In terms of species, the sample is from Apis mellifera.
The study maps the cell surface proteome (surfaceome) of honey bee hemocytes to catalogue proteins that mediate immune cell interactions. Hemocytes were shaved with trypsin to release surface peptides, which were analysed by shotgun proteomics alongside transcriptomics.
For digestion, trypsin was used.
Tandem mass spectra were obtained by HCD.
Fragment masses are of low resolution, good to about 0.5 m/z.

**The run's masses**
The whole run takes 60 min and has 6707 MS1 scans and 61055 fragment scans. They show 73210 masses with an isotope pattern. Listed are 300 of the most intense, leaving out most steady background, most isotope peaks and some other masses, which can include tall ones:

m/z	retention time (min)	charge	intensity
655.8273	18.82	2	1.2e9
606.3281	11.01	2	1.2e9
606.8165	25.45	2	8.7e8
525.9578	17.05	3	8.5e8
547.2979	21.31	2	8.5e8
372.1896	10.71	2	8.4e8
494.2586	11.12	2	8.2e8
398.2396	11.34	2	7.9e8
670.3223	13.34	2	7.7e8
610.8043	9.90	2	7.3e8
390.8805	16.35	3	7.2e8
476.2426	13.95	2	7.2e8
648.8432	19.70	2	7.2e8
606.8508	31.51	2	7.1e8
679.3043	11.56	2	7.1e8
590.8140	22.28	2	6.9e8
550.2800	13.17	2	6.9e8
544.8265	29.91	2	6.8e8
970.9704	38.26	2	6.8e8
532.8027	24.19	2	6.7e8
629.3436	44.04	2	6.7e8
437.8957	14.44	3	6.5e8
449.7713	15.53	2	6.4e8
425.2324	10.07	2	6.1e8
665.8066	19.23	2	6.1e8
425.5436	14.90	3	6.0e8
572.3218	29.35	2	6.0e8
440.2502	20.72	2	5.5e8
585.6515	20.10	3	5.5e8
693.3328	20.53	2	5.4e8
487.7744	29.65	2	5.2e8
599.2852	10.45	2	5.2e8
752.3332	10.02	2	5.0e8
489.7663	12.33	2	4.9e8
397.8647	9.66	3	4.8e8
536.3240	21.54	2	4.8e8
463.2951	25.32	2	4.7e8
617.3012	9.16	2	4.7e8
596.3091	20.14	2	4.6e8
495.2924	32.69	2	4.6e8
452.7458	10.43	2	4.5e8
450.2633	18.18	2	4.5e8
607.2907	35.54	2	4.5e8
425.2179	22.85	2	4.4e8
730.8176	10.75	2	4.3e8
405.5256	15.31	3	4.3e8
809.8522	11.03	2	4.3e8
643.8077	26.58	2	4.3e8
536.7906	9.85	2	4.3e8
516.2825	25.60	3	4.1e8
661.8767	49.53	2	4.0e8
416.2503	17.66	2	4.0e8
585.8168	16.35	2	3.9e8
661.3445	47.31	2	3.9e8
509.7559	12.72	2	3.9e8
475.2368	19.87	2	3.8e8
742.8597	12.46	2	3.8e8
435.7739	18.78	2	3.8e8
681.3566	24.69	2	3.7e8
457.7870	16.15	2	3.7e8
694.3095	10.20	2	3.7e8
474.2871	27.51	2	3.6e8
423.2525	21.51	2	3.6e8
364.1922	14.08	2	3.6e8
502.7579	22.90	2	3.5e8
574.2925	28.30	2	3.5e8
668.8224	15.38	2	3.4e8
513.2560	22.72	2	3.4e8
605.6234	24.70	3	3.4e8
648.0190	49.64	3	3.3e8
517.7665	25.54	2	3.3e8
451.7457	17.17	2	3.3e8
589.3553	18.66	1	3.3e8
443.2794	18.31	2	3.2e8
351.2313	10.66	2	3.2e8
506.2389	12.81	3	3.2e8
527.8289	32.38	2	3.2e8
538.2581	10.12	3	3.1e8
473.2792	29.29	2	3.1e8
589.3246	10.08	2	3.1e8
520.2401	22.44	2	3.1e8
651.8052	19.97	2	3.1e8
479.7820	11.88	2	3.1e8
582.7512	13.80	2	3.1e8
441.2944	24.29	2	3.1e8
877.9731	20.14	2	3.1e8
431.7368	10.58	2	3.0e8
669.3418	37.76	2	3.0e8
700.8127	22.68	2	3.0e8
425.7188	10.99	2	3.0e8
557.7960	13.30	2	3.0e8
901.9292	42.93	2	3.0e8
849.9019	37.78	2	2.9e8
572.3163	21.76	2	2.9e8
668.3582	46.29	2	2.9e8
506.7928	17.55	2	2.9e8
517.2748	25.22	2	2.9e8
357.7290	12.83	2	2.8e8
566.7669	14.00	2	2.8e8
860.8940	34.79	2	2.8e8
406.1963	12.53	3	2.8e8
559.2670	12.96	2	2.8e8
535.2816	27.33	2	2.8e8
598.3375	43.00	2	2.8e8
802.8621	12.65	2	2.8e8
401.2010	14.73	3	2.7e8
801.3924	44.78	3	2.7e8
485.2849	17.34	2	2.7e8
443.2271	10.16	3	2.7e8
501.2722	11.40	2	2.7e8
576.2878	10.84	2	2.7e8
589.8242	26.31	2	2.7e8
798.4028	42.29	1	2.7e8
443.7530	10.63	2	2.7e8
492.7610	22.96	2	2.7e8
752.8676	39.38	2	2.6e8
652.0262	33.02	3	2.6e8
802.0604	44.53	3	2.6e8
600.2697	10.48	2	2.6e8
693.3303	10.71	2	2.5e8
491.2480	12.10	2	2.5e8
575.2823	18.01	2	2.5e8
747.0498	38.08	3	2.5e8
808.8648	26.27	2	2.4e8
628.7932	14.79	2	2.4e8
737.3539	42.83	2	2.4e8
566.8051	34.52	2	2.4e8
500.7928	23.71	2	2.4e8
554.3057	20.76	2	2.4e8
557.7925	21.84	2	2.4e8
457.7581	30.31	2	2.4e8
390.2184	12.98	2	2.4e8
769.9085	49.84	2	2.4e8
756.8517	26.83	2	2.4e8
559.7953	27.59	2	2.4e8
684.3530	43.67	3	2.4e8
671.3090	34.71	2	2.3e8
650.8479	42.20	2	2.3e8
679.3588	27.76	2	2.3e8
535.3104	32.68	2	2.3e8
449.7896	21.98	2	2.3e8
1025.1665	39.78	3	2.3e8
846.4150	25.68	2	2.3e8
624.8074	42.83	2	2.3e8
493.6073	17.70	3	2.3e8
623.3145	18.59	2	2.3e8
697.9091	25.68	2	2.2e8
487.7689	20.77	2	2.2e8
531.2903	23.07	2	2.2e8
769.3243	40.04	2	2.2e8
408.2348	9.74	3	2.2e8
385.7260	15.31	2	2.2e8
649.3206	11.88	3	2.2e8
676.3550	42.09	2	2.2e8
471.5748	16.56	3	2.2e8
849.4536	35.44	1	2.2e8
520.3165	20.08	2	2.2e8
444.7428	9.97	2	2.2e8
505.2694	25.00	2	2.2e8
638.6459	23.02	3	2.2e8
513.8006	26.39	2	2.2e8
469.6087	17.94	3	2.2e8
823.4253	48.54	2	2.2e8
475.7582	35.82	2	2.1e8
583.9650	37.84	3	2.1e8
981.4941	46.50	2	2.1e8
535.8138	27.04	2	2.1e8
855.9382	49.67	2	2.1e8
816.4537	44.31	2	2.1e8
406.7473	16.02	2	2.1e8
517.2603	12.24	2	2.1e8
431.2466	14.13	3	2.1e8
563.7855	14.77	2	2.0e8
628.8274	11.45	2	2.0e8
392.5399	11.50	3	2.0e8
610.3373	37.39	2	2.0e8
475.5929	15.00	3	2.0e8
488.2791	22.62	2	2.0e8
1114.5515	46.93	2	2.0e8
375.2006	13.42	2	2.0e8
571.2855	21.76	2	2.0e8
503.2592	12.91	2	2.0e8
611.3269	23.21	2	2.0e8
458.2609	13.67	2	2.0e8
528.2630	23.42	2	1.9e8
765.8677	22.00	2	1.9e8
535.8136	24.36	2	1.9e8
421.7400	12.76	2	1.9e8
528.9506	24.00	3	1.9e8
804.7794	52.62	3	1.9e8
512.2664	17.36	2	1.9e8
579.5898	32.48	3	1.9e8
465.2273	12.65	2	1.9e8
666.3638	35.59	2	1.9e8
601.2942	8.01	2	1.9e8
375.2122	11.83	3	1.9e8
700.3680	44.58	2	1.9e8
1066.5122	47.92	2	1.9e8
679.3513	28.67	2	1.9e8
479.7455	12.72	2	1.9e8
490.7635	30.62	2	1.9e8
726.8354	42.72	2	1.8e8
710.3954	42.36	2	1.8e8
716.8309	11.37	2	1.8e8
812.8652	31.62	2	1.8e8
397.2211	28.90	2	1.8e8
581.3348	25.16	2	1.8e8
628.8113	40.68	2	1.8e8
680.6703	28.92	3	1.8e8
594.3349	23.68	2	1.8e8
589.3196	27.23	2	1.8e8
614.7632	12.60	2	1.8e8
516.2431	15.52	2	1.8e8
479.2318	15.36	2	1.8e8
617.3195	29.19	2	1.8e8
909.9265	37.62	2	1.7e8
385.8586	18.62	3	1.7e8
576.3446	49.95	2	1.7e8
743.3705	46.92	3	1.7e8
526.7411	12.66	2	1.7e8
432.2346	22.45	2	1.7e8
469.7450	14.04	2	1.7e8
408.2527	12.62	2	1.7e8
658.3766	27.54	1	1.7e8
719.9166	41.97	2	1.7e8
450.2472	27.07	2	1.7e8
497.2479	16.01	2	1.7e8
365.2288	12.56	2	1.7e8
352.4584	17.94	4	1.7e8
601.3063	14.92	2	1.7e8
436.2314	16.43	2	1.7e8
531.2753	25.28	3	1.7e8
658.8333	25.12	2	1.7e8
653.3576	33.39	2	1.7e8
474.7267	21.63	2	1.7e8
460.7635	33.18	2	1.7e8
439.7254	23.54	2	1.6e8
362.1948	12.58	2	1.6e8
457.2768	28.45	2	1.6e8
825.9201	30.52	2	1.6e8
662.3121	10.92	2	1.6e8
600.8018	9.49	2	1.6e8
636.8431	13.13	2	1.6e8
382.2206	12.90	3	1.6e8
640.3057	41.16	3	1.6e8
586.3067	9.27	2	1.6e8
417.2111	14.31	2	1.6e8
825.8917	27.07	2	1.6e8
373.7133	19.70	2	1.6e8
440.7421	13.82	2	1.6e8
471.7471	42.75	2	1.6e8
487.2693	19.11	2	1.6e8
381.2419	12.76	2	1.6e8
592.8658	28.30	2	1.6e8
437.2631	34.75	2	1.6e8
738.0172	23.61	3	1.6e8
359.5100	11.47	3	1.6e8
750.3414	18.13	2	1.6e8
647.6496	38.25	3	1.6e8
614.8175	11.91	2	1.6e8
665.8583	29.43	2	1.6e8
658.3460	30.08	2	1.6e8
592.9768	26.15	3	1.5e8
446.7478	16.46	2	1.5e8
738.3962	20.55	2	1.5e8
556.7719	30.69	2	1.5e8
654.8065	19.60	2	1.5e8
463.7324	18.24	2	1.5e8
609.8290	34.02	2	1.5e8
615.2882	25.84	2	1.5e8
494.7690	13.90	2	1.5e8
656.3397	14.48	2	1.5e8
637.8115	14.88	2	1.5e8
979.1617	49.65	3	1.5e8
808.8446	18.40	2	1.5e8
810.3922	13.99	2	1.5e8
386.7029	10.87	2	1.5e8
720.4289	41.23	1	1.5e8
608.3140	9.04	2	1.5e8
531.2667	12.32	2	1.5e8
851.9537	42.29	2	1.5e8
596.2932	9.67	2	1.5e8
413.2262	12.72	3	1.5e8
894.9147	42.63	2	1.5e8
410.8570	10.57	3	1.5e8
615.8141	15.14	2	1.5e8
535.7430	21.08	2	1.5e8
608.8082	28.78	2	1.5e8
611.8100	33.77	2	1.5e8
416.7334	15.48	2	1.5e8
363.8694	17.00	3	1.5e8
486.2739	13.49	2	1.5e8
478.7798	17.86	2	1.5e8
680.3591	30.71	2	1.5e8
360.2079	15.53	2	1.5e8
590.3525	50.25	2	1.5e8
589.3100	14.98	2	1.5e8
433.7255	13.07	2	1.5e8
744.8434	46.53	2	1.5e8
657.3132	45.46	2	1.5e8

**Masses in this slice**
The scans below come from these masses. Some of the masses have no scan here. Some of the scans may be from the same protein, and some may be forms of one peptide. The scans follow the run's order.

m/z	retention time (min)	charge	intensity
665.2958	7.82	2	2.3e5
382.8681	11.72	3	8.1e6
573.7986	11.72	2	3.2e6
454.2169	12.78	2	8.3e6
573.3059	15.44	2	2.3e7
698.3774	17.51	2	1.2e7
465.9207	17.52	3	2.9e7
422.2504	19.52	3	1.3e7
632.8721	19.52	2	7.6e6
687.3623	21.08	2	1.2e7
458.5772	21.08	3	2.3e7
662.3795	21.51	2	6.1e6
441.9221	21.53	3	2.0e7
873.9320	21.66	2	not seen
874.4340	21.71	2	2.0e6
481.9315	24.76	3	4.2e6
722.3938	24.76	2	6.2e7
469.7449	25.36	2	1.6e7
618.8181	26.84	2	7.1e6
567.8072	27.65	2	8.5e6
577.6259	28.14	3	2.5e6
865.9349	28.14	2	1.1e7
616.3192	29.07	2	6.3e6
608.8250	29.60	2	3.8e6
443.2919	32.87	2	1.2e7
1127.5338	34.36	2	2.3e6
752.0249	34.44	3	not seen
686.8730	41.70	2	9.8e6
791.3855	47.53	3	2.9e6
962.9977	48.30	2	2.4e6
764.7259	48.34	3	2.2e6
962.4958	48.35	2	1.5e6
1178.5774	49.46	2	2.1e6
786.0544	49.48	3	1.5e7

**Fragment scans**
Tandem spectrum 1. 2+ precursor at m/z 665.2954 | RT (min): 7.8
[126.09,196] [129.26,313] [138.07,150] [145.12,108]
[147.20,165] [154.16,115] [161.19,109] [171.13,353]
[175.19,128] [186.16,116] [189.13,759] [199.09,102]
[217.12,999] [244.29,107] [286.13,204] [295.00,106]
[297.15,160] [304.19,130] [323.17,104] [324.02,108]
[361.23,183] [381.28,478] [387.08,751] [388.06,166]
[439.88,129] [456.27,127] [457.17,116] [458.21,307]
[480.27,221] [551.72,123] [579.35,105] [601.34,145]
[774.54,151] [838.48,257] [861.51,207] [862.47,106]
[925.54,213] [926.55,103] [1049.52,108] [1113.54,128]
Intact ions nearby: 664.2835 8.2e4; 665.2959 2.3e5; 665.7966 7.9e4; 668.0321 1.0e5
Fragment assignments: y1+ 147.20, y3+ 381.28, y4+ 480.27, y5+ 579.35, y8+ 838.48, y9+ 925.54, y11+ 1113.54, b2+ 217.12, b3+ 304.19, y1-H2O+ 129.26, b2-H2O+ 199.09, b3-H2O+ 286.13, b4-H2O+ 387.08, a2+ 189.13, b4-H2O+ 13C 388.06, y9+ 13C 926.55
Best candidate: SESTSGSDVVSM[Oxidation]K
Chance of being right: 0.99

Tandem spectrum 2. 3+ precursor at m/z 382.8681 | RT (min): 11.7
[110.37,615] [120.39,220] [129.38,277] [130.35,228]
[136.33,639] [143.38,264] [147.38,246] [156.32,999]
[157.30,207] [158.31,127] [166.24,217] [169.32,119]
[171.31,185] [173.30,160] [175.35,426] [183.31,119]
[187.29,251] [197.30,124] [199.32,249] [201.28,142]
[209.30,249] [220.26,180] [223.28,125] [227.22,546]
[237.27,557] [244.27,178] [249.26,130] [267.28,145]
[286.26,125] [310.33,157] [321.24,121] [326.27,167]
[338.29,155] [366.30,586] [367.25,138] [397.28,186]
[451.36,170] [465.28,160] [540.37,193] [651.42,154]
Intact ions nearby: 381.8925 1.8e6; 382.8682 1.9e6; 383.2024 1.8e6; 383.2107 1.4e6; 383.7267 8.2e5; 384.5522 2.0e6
Fragment assignments: y1+ 156.32, y2+ 227.22, y3+ 326.27, y4+ 397.28, y4++ 199.32, b2+ 237.27, b3+ 366.30, b4+ 465.28, b6+ 651.42, a3+ 338.29, b3+ 13C 367.25
Best candidate: VHEVADVAVAH
Chance of being right: 0.99

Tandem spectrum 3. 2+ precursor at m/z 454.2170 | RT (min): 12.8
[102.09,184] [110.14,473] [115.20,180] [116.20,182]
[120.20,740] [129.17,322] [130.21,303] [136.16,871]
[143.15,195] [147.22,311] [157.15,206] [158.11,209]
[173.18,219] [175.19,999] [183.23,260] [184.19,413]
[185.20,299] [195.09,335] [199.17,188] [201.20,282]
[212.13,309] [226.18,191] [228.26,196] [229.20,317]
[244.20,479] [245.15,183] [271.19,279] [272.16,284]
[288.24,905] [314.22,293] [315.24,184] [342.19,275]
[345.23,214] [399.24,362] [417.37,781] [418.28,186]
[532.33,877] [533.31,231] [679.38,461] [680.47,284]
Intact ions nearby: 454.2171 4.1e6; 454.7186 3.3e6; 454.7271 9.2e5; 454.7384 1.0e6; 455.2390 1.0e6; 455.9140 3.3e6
Fragment assignments: y1+ 175.19, y2+ 288.24, y3+ 417.37, y4+ 532.33, y5+ 679.38, b2+ 229.20, y1-H2O+ 157.15, y1-NH3+ 158.11, y2-NH3+ 271.19, b2-NH3+ 212.13, a2+ 201.20, F immonium 120.20, y3+ 13C 418.28, y4+ 13C 533.31
Best candidate: NNFDELR
Chance of being right: 0.99

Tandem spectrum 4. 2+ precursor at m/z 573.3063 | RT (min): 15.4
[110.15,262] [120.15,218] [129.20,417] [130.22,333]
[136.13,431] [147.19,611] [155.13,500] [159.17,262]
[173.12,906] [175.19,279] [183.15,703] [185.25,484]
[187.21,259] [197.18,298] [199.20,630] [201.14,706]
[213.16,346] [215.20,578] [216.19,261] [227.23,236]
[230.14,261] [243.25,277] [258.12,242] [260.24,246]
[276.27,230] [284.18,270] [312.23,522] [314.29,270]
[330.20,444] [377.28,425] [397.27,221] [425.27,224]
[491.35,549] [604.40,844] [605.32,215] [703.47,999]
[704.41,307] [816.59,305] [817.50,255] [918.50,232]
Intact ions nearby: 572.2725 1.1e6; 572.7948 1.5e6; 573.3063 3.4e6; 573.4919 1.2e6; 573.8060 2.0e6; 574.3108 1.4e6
Fragment assignments: y1+ 147.19, y2+ 276.27, y3+ 377.28, y4+ 491.35, y5+ 604.40, y6+ 703.47, y7+ 816.59, b2+ 201.14, b3+ 330.20, y1-H2O+ 129.20, y2-H2O+ 258.12, b2-H2O+ 183.15, b3-H2O+ 312.23, b4-H2O+ 425.27, a2+ 173.12, y5+ 13C 605.32, y6+ 13C 704.41
Best candidate: EAEIVLNTEK
Chance of being right: 0.99

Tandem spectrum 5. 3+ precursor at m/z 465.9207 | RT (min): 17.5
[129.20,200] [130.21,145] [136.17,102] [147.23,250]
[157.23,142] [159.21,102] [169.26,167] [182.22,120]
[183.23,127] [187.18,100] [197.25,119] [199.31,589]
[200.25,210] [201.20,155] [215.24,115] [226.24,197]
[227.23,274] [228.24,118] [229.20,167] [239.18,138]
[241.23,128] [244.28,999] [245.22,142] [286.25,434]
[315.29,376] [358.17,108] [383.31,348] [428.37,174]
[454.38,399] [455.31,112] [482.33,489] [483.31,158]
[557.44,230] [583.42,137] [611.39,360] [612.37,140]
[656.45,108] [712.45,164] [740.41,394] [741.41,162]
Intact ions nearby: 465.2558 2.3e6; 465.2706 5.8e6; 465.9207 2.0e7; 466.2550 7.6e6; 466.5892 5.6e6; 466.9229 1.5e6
Fragment assignments: y1+ 147.23, y2+ 244.28, y3+ 315.29, y4+ 428.37, y5+ 557.44, y6+ 656.45, b2+ 286.25, b3+ 383.31, b4+ 482.33, b5+ 611.39, b6+ 740.41, y2-H2O+ 226.24, y2-NH3+ 227.23, a4+ 454.38, a5+ 583.42, a1+ or y1-H2O+ 129.20, b4+ 13C 483.31, b5+ 13C 612.37, b6+ 13C 741.41
Best candidate: REPVEEVEIAPK
Chance of being right: 0.99

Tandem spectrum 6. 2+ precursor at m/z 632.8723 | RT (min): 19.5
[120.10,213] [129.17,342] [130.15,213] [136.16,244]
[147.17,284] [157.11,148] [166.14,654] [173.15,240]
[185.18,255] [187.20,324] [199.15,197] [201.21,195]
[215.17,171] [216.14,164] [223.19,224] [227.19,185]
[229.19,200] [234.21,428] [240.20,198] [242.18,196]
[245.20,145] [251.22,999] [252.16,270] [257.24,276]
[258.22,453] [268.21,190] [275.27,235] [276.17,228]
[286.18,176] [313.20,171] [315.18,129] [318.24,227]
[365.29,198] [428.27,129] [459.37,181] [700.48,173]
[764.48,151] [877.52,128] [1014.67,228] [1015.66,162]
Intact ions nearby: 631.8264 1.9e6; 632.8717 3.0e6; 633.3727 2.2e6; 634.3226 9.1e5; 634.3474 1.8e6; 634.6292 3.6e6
Fragment assignments: y1+ 147.17, y2+ 275.27, y4+ 459.37, y6+ 700.48, y9+ 1014.67, b2+ 251.22, b3+ 365.29, b8+ 877.52, y1-H2O+ 129.17, y2-H2O+ 257.24, y2-NH3+ 258.22, a2+ 223.19, y9+ 13C 1015.66
Best candidate: IHNTVLQAIQK
Chance of being right: 0.99

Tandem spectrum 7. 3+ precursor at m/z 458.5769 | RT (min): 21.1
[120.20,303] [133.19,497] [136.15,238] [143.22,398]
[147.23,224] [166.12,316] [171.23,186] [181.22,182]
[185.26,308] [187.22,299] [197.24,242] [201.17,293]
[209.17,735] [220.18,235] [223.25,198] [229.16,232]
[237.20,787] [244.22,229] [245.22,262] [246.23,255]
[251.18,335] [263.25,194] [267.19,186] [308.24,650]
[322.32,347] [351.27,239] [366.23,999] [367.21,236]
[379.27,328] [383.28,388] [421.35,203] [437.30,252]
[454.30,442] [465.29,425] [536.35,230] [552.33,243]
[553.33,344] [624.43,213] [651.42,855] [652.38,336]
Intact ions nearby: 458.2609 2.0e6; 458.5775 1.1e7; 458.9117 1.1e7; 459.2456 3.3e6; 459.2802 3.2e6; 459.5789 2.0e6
Compared with scan 2, this peptide measures about 227.13 Da heavier. The peaks in common include scan 2's b2+, b3+, b4+ and b6+. Moved by the same mass: scan 2's y1+ to 383.28 (y3+ here), y2+ to 454.30 (y4+ here), y3+ to 553.33 (y5+ here), y4+ to 624.43 (y6+ here).
Fragment assignments: y1+ 133.19, y2+ 246.23, y3+ 383.28, y4+ 454.30, y5+ 553.33, y6+ 624.43, b2+ 237.20, b3+ 366.23, b4+ 465.29, b5+ 536.35, b6+ 651.42, y2-NH3+ 229.16, a2+ 209.17, y4-NH3+ or a4+ 437.30, b3+ 13C 367.21, b6+ 13C 652.38
Best candidate: VHEVADVAVAHLN
Chance of being right: 0.99

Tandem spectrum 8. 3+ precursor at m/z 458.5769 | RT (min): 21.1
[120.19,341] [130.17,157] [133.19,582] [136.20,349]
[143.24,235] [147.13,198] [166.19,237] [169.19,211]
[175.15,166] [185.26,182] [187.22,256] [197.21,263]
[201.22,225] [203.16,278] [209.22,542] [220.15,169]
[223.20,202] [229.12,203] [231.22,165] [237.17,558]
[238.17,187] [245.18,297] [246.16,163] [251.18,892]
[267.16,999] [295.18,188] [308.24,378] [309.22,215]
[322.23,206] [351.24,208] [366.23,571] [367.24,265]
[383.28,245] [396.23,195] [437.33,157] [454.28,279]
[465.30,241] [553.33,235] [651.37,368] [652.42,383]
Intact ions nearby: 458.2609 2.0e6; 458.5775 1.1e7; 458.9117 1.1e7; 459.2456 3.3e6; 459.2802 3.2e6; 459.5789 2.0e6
Same precursor as scan 7 and at about the same time. Recurring here: that scan's b3+, b4+, b6+, y1+, y2+, y3+, y4+ and y5+.
Fragment assignments: y1+ 133.19, y2+ 246.16, y3+ 383.28, y4+ 454.28, y5+ 553.33, b2+ 237.17, b3+ 366.23, b4+ 465.30, b6+ 651.37, y2-NH3+ 229.12, a2+ 209.22, a4+ or y4-NH3+ 437.33
Best candidate: VHEVADVAVAHLN
Chance of being right: 0.99

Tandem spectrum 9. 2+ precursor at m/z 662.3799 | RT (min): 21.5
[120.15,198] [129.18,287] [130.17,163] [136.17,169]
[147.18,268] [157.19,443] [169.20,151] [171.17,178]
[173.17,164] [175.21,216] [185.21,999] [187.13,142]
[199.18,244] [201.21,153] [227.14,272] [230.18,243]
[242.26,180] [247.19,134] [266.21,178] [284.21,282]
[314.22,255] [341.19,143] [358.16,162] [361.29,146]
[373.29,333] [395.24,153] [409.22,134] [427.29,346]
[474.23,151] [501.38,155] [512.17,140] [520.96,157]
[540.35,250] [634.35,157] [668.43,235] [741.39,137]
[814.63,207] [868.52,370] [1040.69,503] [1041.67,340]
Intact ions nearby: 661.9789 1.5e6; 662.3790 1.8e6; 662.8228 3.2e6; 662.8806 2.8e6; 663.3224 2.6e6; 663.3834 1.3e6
Fragment assignments: y1+ 147.18, y3+ 373.29, y4+ 501.38, y7+ 814.63, y9+ 1040.69, y9++ 520.96, b2+ 185.21, b3+ 284.21, y1-H2O+ 129.18, b3-H2O+ 266.21, a2+ 157.19, y9+ 13C 1041.67
Best candidate: SPVPESILKPEK
Chance of being right: 0.99

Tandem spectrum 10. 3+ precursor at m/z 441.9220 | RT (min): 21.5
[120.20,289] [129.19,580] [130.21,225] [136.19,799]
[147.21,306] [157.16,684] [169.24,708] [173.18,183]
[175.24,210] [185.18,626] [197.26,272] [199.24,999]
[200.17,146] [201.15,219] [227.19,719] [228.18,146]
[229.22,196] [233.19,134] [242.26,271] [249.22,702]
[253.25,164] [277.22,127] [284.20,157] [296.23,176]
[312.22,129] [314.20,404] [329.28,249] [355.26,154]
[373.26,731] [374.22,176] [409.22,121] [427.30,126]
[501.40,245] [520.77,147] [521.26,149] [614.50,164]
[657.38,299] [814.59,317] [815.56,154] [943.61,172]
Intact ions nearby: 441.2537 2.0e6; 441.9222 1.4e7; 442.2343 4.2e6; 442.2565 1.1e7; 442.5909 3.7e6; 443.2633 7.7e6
Same neutral mass as scan 9, at another charge and at about the same time. Recurring here: that scan's b2+, b3+, y1+, y3+, y4+, y7+ and y9++.
Fragment assignments: y1+ 147.21, y3+ 373.26, y4+ 501.40, y5+ 614.50, y7+ 814.59, y8+ 943.61, y9++ 521.26, b2+ 185.18, b3+ 284.20, y1-H2O+ 129.19, a2+ 157.16, y3-H2O+ or y6-H2O++ 355.26, y3+ 13C 374.22, y7+ 13C 815.56
Best candidate: SPVPESILKPEK
Chance of being right: 0.99

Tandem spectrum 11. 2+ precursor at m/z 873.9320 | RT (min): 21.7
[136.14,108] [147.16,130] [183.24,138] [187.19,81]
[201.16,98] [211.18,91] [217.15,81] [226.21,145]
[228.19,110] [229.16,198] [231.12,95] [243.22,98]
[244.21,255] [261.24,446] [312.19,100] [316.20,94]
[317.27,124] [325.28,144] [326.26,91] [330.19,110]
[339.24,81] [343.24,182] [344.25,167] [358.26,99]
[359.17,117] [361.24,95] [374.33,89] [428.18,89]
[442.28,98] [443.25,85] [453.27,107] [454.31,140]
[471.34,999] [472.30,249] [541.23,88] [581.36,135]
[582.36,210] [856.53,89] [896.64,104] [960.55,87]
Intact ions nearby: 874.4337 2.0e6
Fragment assignments: y1+ 147.16, y2+ 261.24, y3+ 374.33, y4+ 471.34, y8+ 960.55, b2+ 229.16, b3+ 344.25, b4+ 472.30, y2-H2O+ 243.22, y2-NH3+ 244.21, y4-H2O+ 453.27, y5-H2O+ 581.36, y5-NH3+ 582.36, b2-H2O+ 211.18, b5-H2O+ 541.23, a2+ 201.16, a3+ 316.20, y4-NH3+ or b4-H2O+ 454.31
Best candidate: IDDQSEVM[Oxidation]TIQPINK
Chance of being right: 0.99

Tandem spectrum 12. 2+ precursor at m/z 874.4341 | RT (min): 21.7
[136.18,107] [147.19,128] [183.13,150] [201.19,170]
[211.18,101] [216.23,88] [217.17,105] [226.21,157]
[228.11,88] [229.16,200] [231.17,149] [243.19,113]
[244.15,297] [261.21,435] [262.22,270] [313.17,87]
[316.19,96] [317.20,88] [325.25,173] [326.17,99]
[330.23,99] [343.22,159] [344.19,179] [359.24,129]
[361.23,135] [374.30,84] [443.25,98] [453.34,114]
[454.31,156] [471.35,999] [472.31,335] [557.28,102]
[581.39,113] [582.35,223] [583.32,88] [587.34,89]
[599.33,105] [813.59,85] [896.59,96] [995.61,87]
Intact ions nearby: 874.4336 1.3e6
Fragment assignments: y1+ 147.19, y2+ 261.21, y3+ 374.30, y4+ 471.35, y5+ 599.33, y7+ 813.59, b2+ 229.16, b3+ 344.19, y2-H2O+ 243.19, y2-NH3+ 244.15, y4-H2O+ 453.34, y5-H2O+ 581.39, y5-NH3+ 582.35, b2-H2O+ 211.18, a2+ 201.19, a3+ 316.19, y4-NH3+ or b4-H2O+ 454.31, y5-NH3+ 13C 583.32
Best candidate: IDDQSEVM[Oxidation]TIQPINK via the M+1 peak
Chance of being right: 0.99

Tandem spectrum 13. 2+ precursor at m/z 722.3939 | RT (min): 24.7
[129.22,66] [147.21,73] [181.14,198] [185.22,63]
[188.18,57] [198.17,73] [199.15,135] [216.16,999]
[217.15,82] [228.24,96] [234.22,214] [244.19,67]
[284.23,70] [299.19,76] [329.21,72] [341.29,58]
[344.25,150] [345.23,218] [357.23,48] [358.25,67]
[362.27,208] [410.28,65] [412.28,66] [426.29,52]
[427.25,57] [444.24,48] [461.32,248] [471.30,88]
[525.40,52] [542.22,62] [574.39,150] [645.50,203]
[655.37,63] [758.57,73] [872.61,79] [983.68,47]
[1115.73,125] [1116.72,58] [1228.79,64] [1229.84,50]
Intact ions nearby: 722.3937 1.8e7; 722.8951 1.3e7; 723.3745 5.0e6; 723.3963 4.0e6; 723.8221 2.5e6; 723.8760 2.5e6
Fragment assignments: y1+ 147.21, y2+ 234.22, y3+ 362.27, y4+ 461.32, y5+ 574.39, y6+ 645.50, y7+ 758.57, y8+ 872.61, y10+ 1115.73, y11+ 1228.79, b2+ 216.16, b3+ 329.21, b4+ 444.24, y1-H2O+ 129.22, y3-H2O+ 344.25, y3-NH3+ 345.23, b2-H2O+ 198.17, b2-NH3+ 199.15, b4-H2O+ 426.29, b4-NH3+ 427.25, a2+ 188.18, y10+ 13C 1116.72, y11+ 13C 1229.84
Best candidate: SQIDQNLALVQSK
Chance of being right: 0.99

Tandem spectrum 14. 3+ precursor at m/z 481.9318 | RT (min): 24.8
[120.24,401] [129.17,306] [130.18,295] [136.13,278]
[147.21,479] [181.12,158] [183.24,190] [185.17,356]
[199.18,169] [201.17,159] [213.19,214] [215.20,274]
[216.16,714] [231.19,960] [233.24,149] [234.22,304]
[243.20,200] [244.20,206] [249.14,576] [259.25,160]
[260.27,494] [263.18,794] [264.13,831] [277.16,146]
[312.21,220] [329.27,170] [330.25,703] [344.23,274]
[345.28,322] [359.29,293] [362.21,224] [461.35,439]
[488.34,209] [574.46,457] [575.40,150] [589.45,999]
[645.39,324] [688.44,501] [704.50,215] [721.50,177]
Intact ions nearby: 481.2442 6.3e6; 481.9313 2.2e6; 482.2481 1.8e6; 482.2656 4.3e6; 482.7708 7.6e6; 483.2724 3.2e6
The same neutral mass as scan 13, at another charge and at about the same time. The peaks in common include that scan's b2+, b3+, y1+, y2+, y3+, y4+, y5+ and y6+.
Fragment assignments: y1+ 147.21, y2+ 234.22, y3+ 362.21, y4+ 461.35, y4++ 231.19, y5+ 574.46, y6+ 645.39, b2+ 216.16, b3+ 329.27, y1-H2O+ 129.17, b2-NH3+ 199.18, b3-NH3+ 312.21, y5+ 13C 575.40
Best candidate: SQIDQNLALVQSK
Chance of being right: 0.99

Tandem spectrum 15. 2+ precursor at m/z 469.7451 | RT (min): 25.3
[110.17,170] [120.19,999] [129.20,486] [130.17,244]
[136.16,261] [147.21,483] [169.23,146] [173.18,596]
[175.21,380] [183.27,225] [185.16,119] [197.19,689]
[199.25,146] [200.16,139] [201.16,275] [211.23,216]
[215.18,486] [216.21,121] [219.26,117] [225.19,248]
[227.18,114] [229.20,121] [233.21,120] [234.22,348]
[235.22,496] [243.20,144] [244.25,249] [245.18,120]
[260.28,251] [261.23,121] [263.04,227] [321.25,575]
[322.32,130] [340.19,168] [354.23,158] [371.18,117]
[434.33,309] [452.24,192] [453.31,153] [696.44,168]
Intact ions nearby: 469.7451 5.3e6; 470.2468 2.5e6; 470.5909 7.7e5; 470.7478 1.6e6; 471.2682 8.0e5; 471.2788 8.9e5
Fragment assignments: y1+ 147.21, y2+ 234.22, y3+ 321.25, y4+ 434.33, y6+ 696.44, b2+ 243.20, y1-H2O+ 129.20, b2-H2O+ 225.19, b3-H2O+ 340.19, a2+ 215.18, F immonium 120.19
Best candidate: ELDFLSSK
Chance of being right: 0.90

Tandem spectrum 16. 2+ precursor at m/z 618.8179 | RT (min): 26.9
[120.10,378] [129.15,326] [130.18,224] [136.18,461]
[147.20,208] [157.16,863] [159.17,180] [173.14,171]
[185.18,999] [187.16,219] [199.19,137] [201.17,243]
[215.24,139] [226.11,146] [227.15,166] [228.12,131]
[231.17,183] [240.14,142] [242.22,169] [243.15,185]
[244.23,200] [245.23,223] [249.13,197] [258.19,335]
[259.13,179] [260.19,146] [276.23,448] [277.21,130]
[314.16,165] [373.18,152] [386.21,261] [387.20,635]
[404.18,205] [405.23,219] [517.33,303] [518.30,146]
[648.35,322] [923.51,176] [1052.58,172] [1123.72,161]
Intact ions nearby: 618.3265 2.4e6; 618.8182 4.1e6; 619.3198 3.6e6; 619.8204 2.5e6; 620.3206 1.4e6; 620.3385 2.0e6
Fragment assignments: y1+ 147.20, y2+ 276.23, y3+ 404.18, y4+ 517.33, y5+ 648.35, y7+ 923.51, y8+ 1052.58, y9+ 1123.72, b2+ 185.18, b3+ 314.16, y1-H2O+ 129.15, y2-H2O+ 258.19, y3-H2O+ 386.21, y3-NH3+ 387.20, a2+ 157.16, F immonium 120.10
Best candidate: IAEFQMIQEK
Chance of being right: 0.99

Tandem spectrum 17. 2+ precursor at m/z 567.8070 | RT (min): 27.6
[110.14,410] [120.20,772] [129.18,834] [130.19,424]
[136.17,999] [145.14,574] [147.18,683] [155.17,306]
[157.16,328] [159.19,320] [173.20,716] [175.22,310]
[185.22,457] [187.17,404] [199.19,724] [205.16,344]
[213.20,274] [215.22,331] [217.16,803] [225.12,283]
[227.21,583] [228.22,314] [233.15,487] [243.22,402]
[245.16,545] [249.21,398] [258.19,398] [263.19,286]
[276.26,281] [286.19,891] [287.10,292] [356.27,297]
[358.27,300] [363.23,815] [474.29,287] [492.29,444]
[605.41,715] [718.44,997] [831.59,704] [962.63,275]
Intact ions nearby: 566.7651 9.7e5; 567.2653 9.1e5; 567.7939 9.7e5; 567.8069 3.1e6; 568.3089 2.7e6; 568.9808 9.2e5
Fragment assignments: y1+ 147.18, y2+ 276.26, y3+ 363.23, y4+ 492.29, y5+ 605.41, y6+ 718.44, y7+ 831.59, y8+ 962.63, b2+ 173.20, y1-H2O+ 129.18, y4-H2O+ 474.29, b2-H2O+ 155.17, b3-H2O+ 286.19, a2+ 145.14
Best candidate: ATMLLLESEK
Chance of being right: 0.99

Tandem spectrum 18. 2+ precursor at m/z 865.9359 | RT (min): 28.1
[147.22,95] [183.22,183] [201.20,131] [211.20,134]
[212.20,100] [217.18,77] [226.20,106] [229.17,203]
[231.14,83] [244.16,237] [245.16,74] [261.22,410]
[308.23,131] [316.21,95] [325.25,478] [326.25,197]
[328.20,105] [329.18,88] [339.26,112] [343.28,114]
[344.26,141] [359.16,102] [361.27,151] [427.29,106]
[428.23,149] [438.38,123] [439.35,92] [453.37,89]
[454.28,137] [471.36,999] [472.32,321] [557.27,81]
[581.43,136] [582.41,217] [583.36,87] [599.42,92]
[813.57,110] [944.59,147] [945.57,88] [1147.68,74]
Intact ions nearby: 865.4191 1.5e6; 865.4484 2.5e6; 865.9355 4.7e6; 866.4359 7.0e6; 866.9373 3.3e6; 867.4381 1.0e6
Against scan 11, this peptide measures about 15.99 Da lighter. Recurring here: scan 11's b2+, b3+, y1+, y2+ and y4+. Moved by the same mass: that scan's y8+ to 944.59.
Fragment assignments: y1+ 147.22, y2+ 261.22, y4+ 471.36, y5+ 599.42, y7+ 813.57, y8+ 944.59, b2+ 229.17, b3+ 344.26, y2-NH3+ 244.16, y4-H2O+ 453.37, y5-H2O+ 581.43, y5-NH3+ 582.41, b2-H2O+ 211.20, b4-H2O+ 454.28, a2+ 201.20, a3+ 316.21, y5-NH3+ 13C 583.36, y8+ 13C 945.57
Best candidate: IDDQSEVMTIQPINK
Chance of being right: 0.99

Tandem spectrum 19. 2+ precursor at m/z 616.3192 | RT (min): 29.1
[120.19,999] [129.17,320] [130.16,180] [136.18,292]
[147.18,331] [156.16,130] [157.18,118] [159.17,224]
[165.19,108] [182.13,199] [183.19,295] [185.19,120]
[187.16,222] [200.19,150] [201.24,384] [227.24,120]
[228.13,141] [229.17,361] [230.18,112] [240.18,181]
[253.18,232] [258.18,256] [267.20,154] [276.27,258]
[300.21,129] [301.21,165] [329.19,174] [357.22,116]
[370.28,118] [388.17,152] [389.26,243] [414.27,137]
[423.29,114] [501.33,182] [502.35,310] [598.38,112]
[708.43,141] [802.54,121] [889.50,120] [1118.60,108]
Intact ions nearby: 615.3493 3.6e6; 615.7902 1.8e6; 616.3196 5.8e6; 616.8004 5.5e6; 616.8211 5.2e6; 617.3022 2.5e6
Fragment assignments: y1+ 147.18, y2+ 276.27, y3+ 389.26, y4+ 502.35, y6+ 802.54, y7+ 889.50, y9+ 1118.60, b2+ 229.17, y1-H2O+ 129.17, y2-H2O+ 258.18, a2+ 201.24, y5-H2O+ or b5-H2O+ 598.38, W immonium 159.17
Best candidate: IDNSWNIIEK
Chance of being right: 0.99

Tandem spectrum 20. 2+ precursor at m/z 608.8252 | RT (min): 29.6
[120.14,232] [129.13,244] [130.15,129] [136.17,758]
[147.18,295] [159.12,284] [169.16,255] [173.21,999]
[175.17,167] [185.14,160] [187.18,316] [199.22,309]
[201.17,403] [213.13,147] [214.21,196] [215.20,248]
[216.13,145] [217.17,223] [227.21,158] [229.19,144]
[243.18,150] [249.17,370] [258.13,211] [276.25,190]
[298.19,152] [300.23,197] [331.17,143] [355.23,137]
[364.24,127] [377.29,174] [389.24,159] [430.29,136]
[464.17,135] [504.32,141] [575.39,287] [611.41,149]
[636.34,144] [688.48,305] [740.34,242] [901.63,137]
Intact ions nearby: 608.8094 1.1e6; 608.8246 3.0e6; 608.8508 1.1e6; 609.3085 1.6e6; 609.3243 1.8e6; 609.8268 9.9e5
Fragment assignments: y1+ 147.18, y2+ 276.25, y3+ 389.24, y4+ 504.32, y5+ 575.39, y6+ 688.48, y8+ 901.63, b2+ 187.18, b4+ 430.29, y1-H2O+ 129.13, b2-H2O+ 169.16, b3-H2O+ 298.19, a2+ 159.12
Best candidate: VSENVLADIEK
Chance of being right: 0.99

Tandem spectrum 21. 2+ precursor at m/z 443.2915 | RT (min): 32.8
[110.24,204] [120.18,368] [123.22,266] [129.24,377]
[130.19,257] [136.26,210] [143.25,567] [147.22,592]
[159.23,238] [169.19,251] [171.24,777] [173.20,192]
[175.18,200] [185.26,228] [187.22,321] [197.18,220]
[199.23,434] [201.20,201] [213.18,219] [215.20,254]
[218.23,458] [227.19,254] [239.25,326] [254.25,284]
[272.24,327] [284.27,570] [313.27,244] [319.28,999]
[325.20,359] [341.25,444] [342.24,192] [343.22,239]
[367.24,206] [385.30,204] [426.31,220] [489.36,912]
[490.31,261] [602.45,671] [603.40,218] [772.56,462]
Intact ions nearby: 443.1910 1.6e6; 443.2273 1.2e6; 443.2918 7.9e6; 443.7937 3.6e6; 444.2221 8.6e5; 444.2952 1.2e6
Fragment assignments: y1+ 147.22, y2+ 218.23, y3+ 319.28, y5+ 489.36, y6+ 602.45, y8+ 772.56, b2+ 171.24, b3+ 284.27, y1-H2O+ 129.24, y2-NH3+ 201.20, a2+ 143.25, y5+ 13C 490.31, y6+ 13C 603.40
Best candidate: LGLLGITAK
Chance of being right: 0.99

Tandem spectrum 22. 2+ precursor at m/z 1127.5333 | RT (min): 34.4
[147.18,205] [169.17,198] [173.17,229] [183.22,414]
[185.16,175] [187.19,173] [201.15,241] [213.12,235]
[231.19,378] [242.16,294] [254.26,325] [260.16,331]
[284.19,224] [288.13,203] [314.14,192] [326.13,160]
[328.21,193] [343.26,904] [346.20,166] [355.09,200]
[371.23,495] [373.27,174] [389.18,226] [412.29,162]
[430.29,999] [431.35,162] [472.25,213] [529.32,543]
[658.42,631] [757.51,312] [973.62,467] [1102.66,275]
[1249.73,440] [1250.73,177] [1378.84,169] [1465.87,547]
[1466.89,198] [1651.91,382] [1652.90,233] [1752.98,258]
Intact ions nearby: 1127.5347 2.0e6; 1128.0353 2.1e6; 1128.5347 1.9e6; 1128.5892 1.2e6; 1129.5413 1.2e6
Fragment assignments: y1+ 147.18, y3+ 343.26, y4+ 430.29, y5+ 529.32, y6+ 658.42, y7+ 757.51, y9+ 973.62, y10+ 1102.66, y11+ 1249.73, y12+ 1378.84, y13+ 1465.87, y15+ 1651.91, y16+ 1752.98, b2+ 201.15, b4+ 373.27, y4-H2O+ 412.29, b2-H2O+ 183.22, b3-H2O+ 254.26, a2+ 173.17, y4+ 13C 431.35, y11+ 13C 1250.73, y13+ 13C 1466.89, y15+ 13C 1652.90
Best candidate: ISATETGESEFESEVEVSPVK
Chance of being right: 0.99

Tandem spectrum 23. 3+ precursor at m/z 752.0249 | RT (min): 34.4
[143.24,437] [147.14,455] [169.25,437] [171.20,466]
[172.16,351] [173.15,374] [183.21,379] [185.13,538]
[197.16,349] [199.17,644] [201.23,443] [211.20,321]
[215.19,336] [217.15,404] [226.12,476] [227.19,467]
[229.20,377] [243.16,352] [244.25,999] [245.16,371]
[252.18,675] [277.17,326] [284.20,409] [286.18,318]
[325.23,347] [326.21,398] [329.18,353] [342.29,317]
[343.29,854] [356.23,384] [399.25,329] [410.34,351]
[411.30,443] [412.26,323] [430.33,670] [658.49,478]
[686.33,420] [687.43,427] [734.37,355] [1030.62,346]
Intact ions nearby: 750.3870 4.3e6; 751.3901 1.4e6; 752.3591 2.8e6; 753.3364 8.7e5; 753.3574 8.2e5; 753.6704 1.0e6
Same neutral mass as scan 22, in a different charge state and at about the same time. Recurring here: scan 22's b2+, y1+, y3+, y4+ and y6+.
Fragment assignments: y1+ 147.14, y3+ 343.29, y4+ 430.33, y6+ 658.49, b2+ 201.23, b2-H2O+ 183.21, a2+ 173.15, a3+ 244.25
Best candidate: ISATETGESEFESEVEVSPVK
Chance of being right: 0.90

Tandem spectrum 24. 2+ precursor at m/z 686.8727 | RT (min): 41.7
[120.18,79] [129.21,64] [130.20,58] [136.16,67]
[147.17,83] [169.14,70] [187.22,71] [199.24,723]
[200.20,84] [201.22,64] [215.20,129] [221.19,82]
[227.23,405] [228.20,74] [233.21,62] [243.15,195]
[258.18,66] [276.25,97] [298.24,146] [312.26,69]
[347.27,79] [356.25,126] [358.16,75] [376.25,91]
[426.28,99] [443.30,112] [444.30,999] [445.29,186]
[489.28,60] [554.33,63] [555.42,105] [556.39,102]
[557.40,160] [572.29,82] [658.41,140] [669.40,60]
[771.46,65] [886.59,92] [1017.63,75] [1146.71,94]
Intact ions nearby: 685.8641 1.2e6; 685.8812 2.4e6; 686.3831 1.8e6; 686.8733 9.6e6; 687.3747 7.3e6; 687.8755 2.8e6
Fragment assignments: y1+ 147.17, y2+ 276.25, y3+ 347.27, y4+ 444.30, y5+ 557.40, y6+ 658.41, y7+ 771.46, y8+ 886.59, y9+ 1017.63, y10+ 1146.71, b2+ 227.23, b3+ 356.25, y1-H2O+ 129.21, y2-H2O+ 258.18, y4-H2O+ 426.28, a2+ 199.24, y4+ 13C 445.29
Best candidate: ILEMDLTLPAEK
Chance of being right: 0.99

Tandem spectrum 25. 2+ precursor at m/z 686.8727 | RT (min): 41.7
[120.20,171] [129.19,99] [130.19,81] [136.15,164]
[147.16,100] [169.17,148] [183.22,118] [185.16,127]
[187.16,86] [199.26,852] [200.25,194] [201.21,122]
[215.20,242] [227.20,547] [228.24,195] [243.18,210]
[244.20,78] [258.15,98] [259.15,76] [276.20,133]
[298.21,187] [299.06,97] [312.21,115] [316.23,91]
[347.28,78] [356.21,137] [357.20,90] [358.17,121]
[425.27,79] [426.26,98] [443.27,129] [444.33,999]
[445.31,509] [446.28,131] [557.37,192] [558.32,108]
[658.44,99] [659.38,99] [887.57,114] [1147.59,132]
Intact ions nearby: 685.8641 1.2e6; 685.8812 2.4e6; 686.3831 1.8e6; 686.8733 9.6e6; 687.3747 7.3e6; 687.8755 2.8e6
The same precursor as scan 24 and at about the same time. The peaks in common include scan 24's b2+, b3+, y1+, y2+, y3+, y4+, y5+ and y6+.
Fragment assignments: y1+ 147.16, y2+ 276.20, y3+ 347.28, y4+ 444.33, y5+ 557.37, y6+ 658.44, b2+ 227.20, b3+ 356.21, y1-H2O+ 129.19, y2-H2O+ 258.15, y4-H2O+ 426.26, a2+ 199.26
Best candidate: ILEMDLTLPAEK
Chance of being right: 0.99

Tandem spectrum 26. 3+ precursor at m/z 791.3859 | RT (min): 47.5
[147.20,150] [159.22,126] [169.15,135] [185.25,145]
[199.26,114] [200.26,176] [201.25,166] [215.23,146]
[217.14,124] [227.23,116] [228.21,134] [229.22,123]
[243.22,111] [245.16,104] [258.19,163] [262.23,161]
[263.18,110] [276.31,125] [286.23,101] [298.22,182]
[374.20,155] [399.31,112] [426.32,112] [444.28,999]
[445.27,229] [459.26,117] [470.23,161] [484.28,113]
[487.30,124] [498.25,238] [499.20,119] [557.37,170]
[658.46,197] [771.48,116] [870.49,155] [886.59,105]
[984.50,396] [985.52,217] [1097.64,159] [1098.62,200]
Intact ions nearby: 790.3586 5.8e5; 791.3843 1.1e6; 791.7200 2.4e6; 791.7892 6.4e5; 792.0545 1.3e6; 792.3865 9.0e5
Against scan 24, this peptide measures about 999.41 Da heavier. Recurring here: that scan's y1+, y2+, y4+, y5+, y6+, y7+ and y8+.
Fragment assignments: y1+ 147.20, y2+ 276.31, y4+ 444.28, y5+ 557.37, y6+ 658.46, y7+ 771.48, y8+ 886.59, b5+ 498.25, b6++ 298.22, b8+ 870.49, b9+ 984.50, b10+ 1097.64, y2-H2O+ 258.19, y4-H2O+ 426.32, b3-H2O+ 286.23, a5+ 470.23, y4+ 13C 445.27, b9+ 13C 985.52
Best candidate: TSDGHPFQNILEM[Oxidation]DLTLPAEK
Chance of being right: 0.98

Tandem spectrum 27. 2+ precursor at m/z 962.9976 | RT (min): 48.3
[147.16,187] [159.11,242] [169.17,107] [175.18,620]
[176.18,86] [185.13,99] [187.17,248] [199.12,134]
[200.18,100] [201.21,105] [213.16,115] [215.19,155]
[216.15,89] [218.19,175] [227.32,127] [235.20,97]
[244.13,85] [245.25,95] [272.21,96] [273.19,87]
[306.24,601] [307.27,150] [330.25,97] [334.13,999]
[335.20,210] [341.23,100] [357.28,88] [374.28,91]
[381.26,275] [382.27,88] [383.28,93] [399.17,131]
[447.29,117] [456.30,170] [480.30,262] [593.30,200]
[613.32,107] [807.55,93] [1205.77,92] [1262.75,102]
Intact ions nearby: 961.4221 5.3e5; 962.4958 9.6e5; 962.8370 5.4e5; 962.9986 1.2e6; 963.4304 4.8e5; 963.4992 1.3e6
Fragment assignments: y1+ 147.16, y2+ 218.19, y3+ 381.26, y4+ 480.30, y5+ 593.30, y7+ 807.55, y11+ 1205.77, y12+ 1262.75, b2+ 334.13, b3+ 447.29, y2-NH3+ 201.21, a2+ 306.24, W immonium 159.11, y3+ 13C 382.27
Best candidate: FWITNGPDADTIIVYAK via the M+1 peak
Chance of being right: 0.99

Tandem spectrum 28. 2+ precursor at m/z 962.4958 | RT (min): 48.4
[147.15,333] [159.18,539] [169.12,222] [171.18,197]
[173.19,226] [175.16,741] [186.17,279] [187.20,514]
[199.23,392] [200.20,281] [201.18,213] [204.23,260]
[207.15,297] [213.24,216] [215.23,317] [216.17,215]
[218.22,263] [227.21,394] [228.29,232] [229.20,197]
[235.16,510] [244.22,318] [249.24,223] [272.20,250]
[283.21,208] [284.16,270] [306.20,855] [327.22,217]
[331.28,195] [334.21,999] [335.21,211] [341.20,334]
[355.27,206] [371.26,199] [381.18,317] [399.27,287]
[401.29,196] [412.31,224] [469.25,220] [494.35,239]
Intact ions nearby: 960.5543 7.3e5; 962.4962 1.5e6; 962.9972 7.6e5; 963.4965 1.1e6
Fragment assignments: y1+ 147.15, y2+ 218.22, y3+ 381.18, b2+ 334.21, a2+ 306.20, W immonium 159.18
Best candidate: FWITNGPDADTIIVYAK
Chance of being right: 0.90

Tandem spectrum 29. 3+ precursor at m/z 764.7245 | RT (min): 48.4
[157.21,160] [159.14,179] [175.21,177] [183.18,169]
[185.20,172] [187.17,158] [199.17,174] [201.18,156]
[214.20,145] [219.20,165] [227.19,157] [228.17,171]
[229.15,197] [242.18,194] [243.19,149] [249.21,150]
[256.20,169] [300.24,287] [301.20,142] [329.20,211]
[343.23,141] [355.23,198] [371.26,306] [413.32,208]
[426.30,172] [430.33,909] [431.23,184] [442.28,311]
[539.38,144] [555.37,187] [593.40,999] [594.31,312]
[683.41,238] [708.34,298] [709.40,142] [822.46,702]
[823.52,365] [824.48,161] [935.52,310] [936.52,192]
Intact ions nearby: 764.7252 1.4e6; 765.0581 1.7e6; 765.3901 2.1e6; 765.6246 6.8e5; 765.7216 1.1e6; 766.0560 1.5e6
Fragment assignments: y1+ 175.21, y4+ 430.33, y5+ 593.40, y6+ 708.34, y7+ 822.46, y8+ 935.52, b3+ 256.20, b4+ 371.26, b5+ 442.28, b6+ 555.37, b7+ 683.41, y1-H2O+ 157.21, y2-H2O+ 214.20, y4-NH3+ 413.32, a3+ 228.17, a4+ 343.23, y4+ 13C 431.23, y5+ 13C 594.31, y6+ 13C 709.40, y7+ 13C 823.52, y8+ 13C 936.52
Best candidate: AALDAIQILGGNGYINDYPTGR
Chance of being right: 0.99

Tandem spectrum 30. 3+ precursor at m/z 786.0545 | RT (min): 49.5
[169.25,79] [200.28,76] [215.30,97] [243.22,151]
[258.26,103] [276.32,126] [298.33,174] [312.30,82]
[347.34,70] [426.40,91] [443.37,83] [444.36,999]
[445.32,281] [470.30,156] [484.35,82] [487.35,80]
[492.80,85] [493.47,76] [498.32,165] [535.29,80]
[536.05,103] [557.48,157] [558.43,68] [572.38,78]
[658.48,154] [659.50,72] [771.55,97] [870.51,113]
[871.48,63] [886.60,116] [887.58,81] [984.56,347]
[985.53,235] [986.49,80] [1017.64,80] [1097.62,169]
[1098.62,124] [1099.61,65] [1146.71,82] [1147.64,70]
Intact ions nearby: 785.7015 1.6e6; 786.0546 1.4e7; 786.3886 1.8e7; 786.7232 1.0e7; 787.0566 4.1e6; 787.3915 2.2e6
Against scan 26, the neutral mass is about 15.99 Da lighter. The peaks in common include that scan's b9+, b10+, y2+, y4+, y5+, y6+, y7+ and y8+.
Fragment assignments: y2+ 276.32, y3+ 347.34, y4+ 444.36, y5+ 557.48, y6+ 658.48, y7+ 771.55, y8+ 886.60, y9+ 1017.64, y10+ 1146.71, b5+ 498.32, b6++ 298.33, b8+ 870.51, b9+ 984.56, b9++ 492.80, b10+ 1097.62, y2-H2O+ 258.26, y4-H2O+ 426.40, a5+ 470.30, y4+ 13C 445.32, y5+ 13C 558.43, y6+ 13C 659.50, b8+ 13C 871.48, y8+ 13C 887.58, b9+ 13C 985.53, b10+ 13C 1098.62, y10+ 13C 1147.64
Best candidate: TSDGHPFQNILEMDLTLPAEK
Chance of being right: 0.99

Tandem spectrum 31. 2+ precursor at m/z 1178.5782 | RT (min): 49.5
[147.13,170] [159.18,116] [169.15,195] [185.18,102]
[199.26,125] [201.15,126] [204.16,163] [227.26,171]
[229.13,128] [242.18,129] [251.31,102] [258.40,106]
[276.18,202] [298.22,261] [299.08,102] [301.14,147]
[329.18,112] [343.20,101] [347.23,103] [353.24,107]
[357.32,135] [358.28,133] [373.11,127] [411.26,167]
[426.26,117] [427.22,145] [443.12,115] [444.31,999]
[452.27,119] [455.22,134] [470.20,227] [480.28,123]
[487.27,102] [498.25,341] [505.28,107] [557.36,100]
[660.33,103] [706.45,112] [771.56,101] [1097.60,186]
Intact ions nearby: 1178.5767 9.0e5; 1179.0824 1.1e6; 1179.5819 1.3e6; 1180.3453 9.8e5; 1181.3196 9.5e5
Same neutral mass as scan 30, in a different charge state and at about the same time. Shared peaks include scan 30's b5+, b10+, y3+, y4+, y5+ and y7+.
Fragment assignments: y1+ 147.13, y3+ 347.23, y4+ 444.31, y5+ 557.36, y7+ 771.56, b5+ 498.25, b10+ 1097.60, y3-H2O+ 329.18, y4-H2O+ 426.26, y4-NH3+ 427.22, b4-H2O+ 343.20, b5-H2O+ 480.28, a5+ 470.20, y2+ or a3+ 276.18
Best candidate: TSDGHPFQNILEMDLTLPAEK
Chance of being right: 0.90

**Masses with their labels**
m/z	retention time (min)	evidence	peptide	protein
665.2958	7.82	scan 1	SESTSGSDVVSM[Oxidation]K	Isovaleryl-CoA dehydrogenase, mitochondrial (A0A7M7GTY4)
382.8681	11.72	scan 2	VHEVADVAVAH	Reticulon-like protein (A0A7M7LMQ9)
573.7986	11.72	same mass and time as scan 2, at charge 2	VHEVADVAVAH	Reticulon-like protein (A0A7M7LMQ9)
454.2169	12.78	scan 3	NNFDELR	Isovaleryl-CoA dehydrogenase, mitochondrial (A0A7M7GTY4)
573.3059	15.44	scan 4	EAEIVLNTEK	Reticulon-like protein (A0A7M7LMQ9)
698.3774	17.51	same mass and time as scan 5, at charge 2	REPVEEVEIAPK	Reticulon-like protein (A0A7M7LMQ9)
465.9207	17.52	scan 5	REPVEEVEIAPK	Reticulon-like protein (A0A7M7LMQ9)
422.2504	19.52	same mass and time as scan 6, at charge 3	IHNTVLQAIQK	Reticulon-like protein (A0A7M7LMQ9)
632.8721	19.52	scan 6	IHNTVLQAIQK	Reticulon-like protein (A0A7M7LMQ9)
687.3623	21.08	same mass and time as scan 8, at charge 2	VHEVADVAVAHLN	Reticulon-like protein (A0A7M7LMQ9)
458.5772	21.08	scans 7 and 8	VHEVADVAVAHLN	Reticulon-like protein (A0A7M7LMQ9)
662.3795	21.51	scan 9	SPVPESILKPEK	Reticulon-like protein (A0A7M7LMQ9)
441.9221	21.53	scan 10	SPVPESILKPEK	Reticulon-like protein (A0A7M7LMQ9)
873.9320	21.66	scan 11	IDDQSEVM[Oxidation]TIQPINK	Reticulon-like protein (A0A7M7LMQ9)
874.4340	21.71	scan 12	IDDQSEVM[Oxidation]TIQPINK via the M+1 peak	Reticulon-like protein (A0A7M7LMQ9)
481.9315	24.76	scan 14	SQIDQNLALVQSK	Reticulon-like protein (A0A7M7LMQ9)
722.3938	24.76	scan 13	SQIDQNLALVQSK	Reticulon-like protein (A0A7M7LMQ9)
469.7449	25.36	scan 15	ELDFLSSK	Reticulon-like protein (A0A7M7LMQ9)
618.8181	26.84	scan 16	IAEFQMIQEK	Isovaleryl-CoA dehydrogenase, mitochondrial (A0A7M7GTY4)
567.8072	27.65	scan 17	ATMLLLESEK	Reticulon-like protein (A0A7M7LMQ9)
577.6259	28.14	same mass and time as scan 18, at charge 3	IDDQSEVMTIQPINK	Reticulon-like protein (A0A7M7LMQ9)
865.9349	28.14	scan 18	IDDQSEVMTIQPINK	Reticulon-like protein (A0A7M7LMQ9)
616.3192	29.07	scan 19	IDNSWNIIEK	Reticulon-like protein (A0A7M7LMQ9)
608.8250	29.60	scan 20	VSENVLADIEK	Reticulon-like protein (A0A7M7LMQ9)
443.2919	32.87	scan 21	LGLLGITAK	Isovaleryl-CoA dehydrogenase, mitochondrial (A0A7M7GTY4)
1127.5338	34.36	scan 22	ISATETGESEFESEVEVSPVK	Reticulon-like protein (A0A7M7LMQ9)
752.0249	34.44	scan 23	ISATETGESEFESEVEVSPVK	Reticulon-like protein (A0A7M7LMQ9)
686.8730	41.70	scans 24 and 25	ILEMDLTLPAEK	Reticulon-like protein (A0A7M7LMQ9)
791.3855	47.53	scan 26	TSDGHPFQNILEM[Oxidation]DLTLPAEK	Reticulon-like protein (A0A7M7LMQ9)
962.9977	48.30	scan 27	FWITNGPDADTIIVYAK via the M+1 peak	Isovaleryl-CoA dehydrogenase, mitochondrial (A0A7M7GTY4)
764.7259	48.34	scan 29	AALDAIQILGGNGYINDYPTGR	Isovaleryl-CoA dehydrogenase, mitochondrial (A0A7M7GTY4)
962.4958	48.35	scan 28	FWITNGPDADTIIVYAK	Isovaleryl-CoA dehydrogenase, mitochondrial (A0A7M7GTY4)
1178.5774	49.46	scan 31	TSDGHPFQNILEMDLTLPAEK	Reticulon-like protein (A0A7M7LMQ9)
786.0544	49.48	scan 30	TSDGHPFQNILEMDLTLPAEK	Reticulon-like protein (A0A7M7LMQ9)

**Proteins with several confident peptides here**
- Scans 1, 3, 16, 21, 27, 28 and 29: 6 peptides of Isovaleryl-CoA dehydrogenase, mitochondrial (LOC408288, A0A7M7GTY4). These scans cover residues 71-77, 86-94, 164-176, 193-209, 315-324 and 370-391 of its 422 residues.
- Scans 2, 4, 5, 6, 7, 8, 9, 10, 11, 12, 13, 14, 15, 17, 18, 19, 20, 22, 23, 24, 25, 26, 30 and 31: 15 peptides of Reticulon-like protein (102656074, A0A7M7LMQ9). These scans cover residues 72-81, 96-118, 141-150, 152-173, 178-188, 192-212, 223-234, 306-350 and 410-422 of its 445 residues.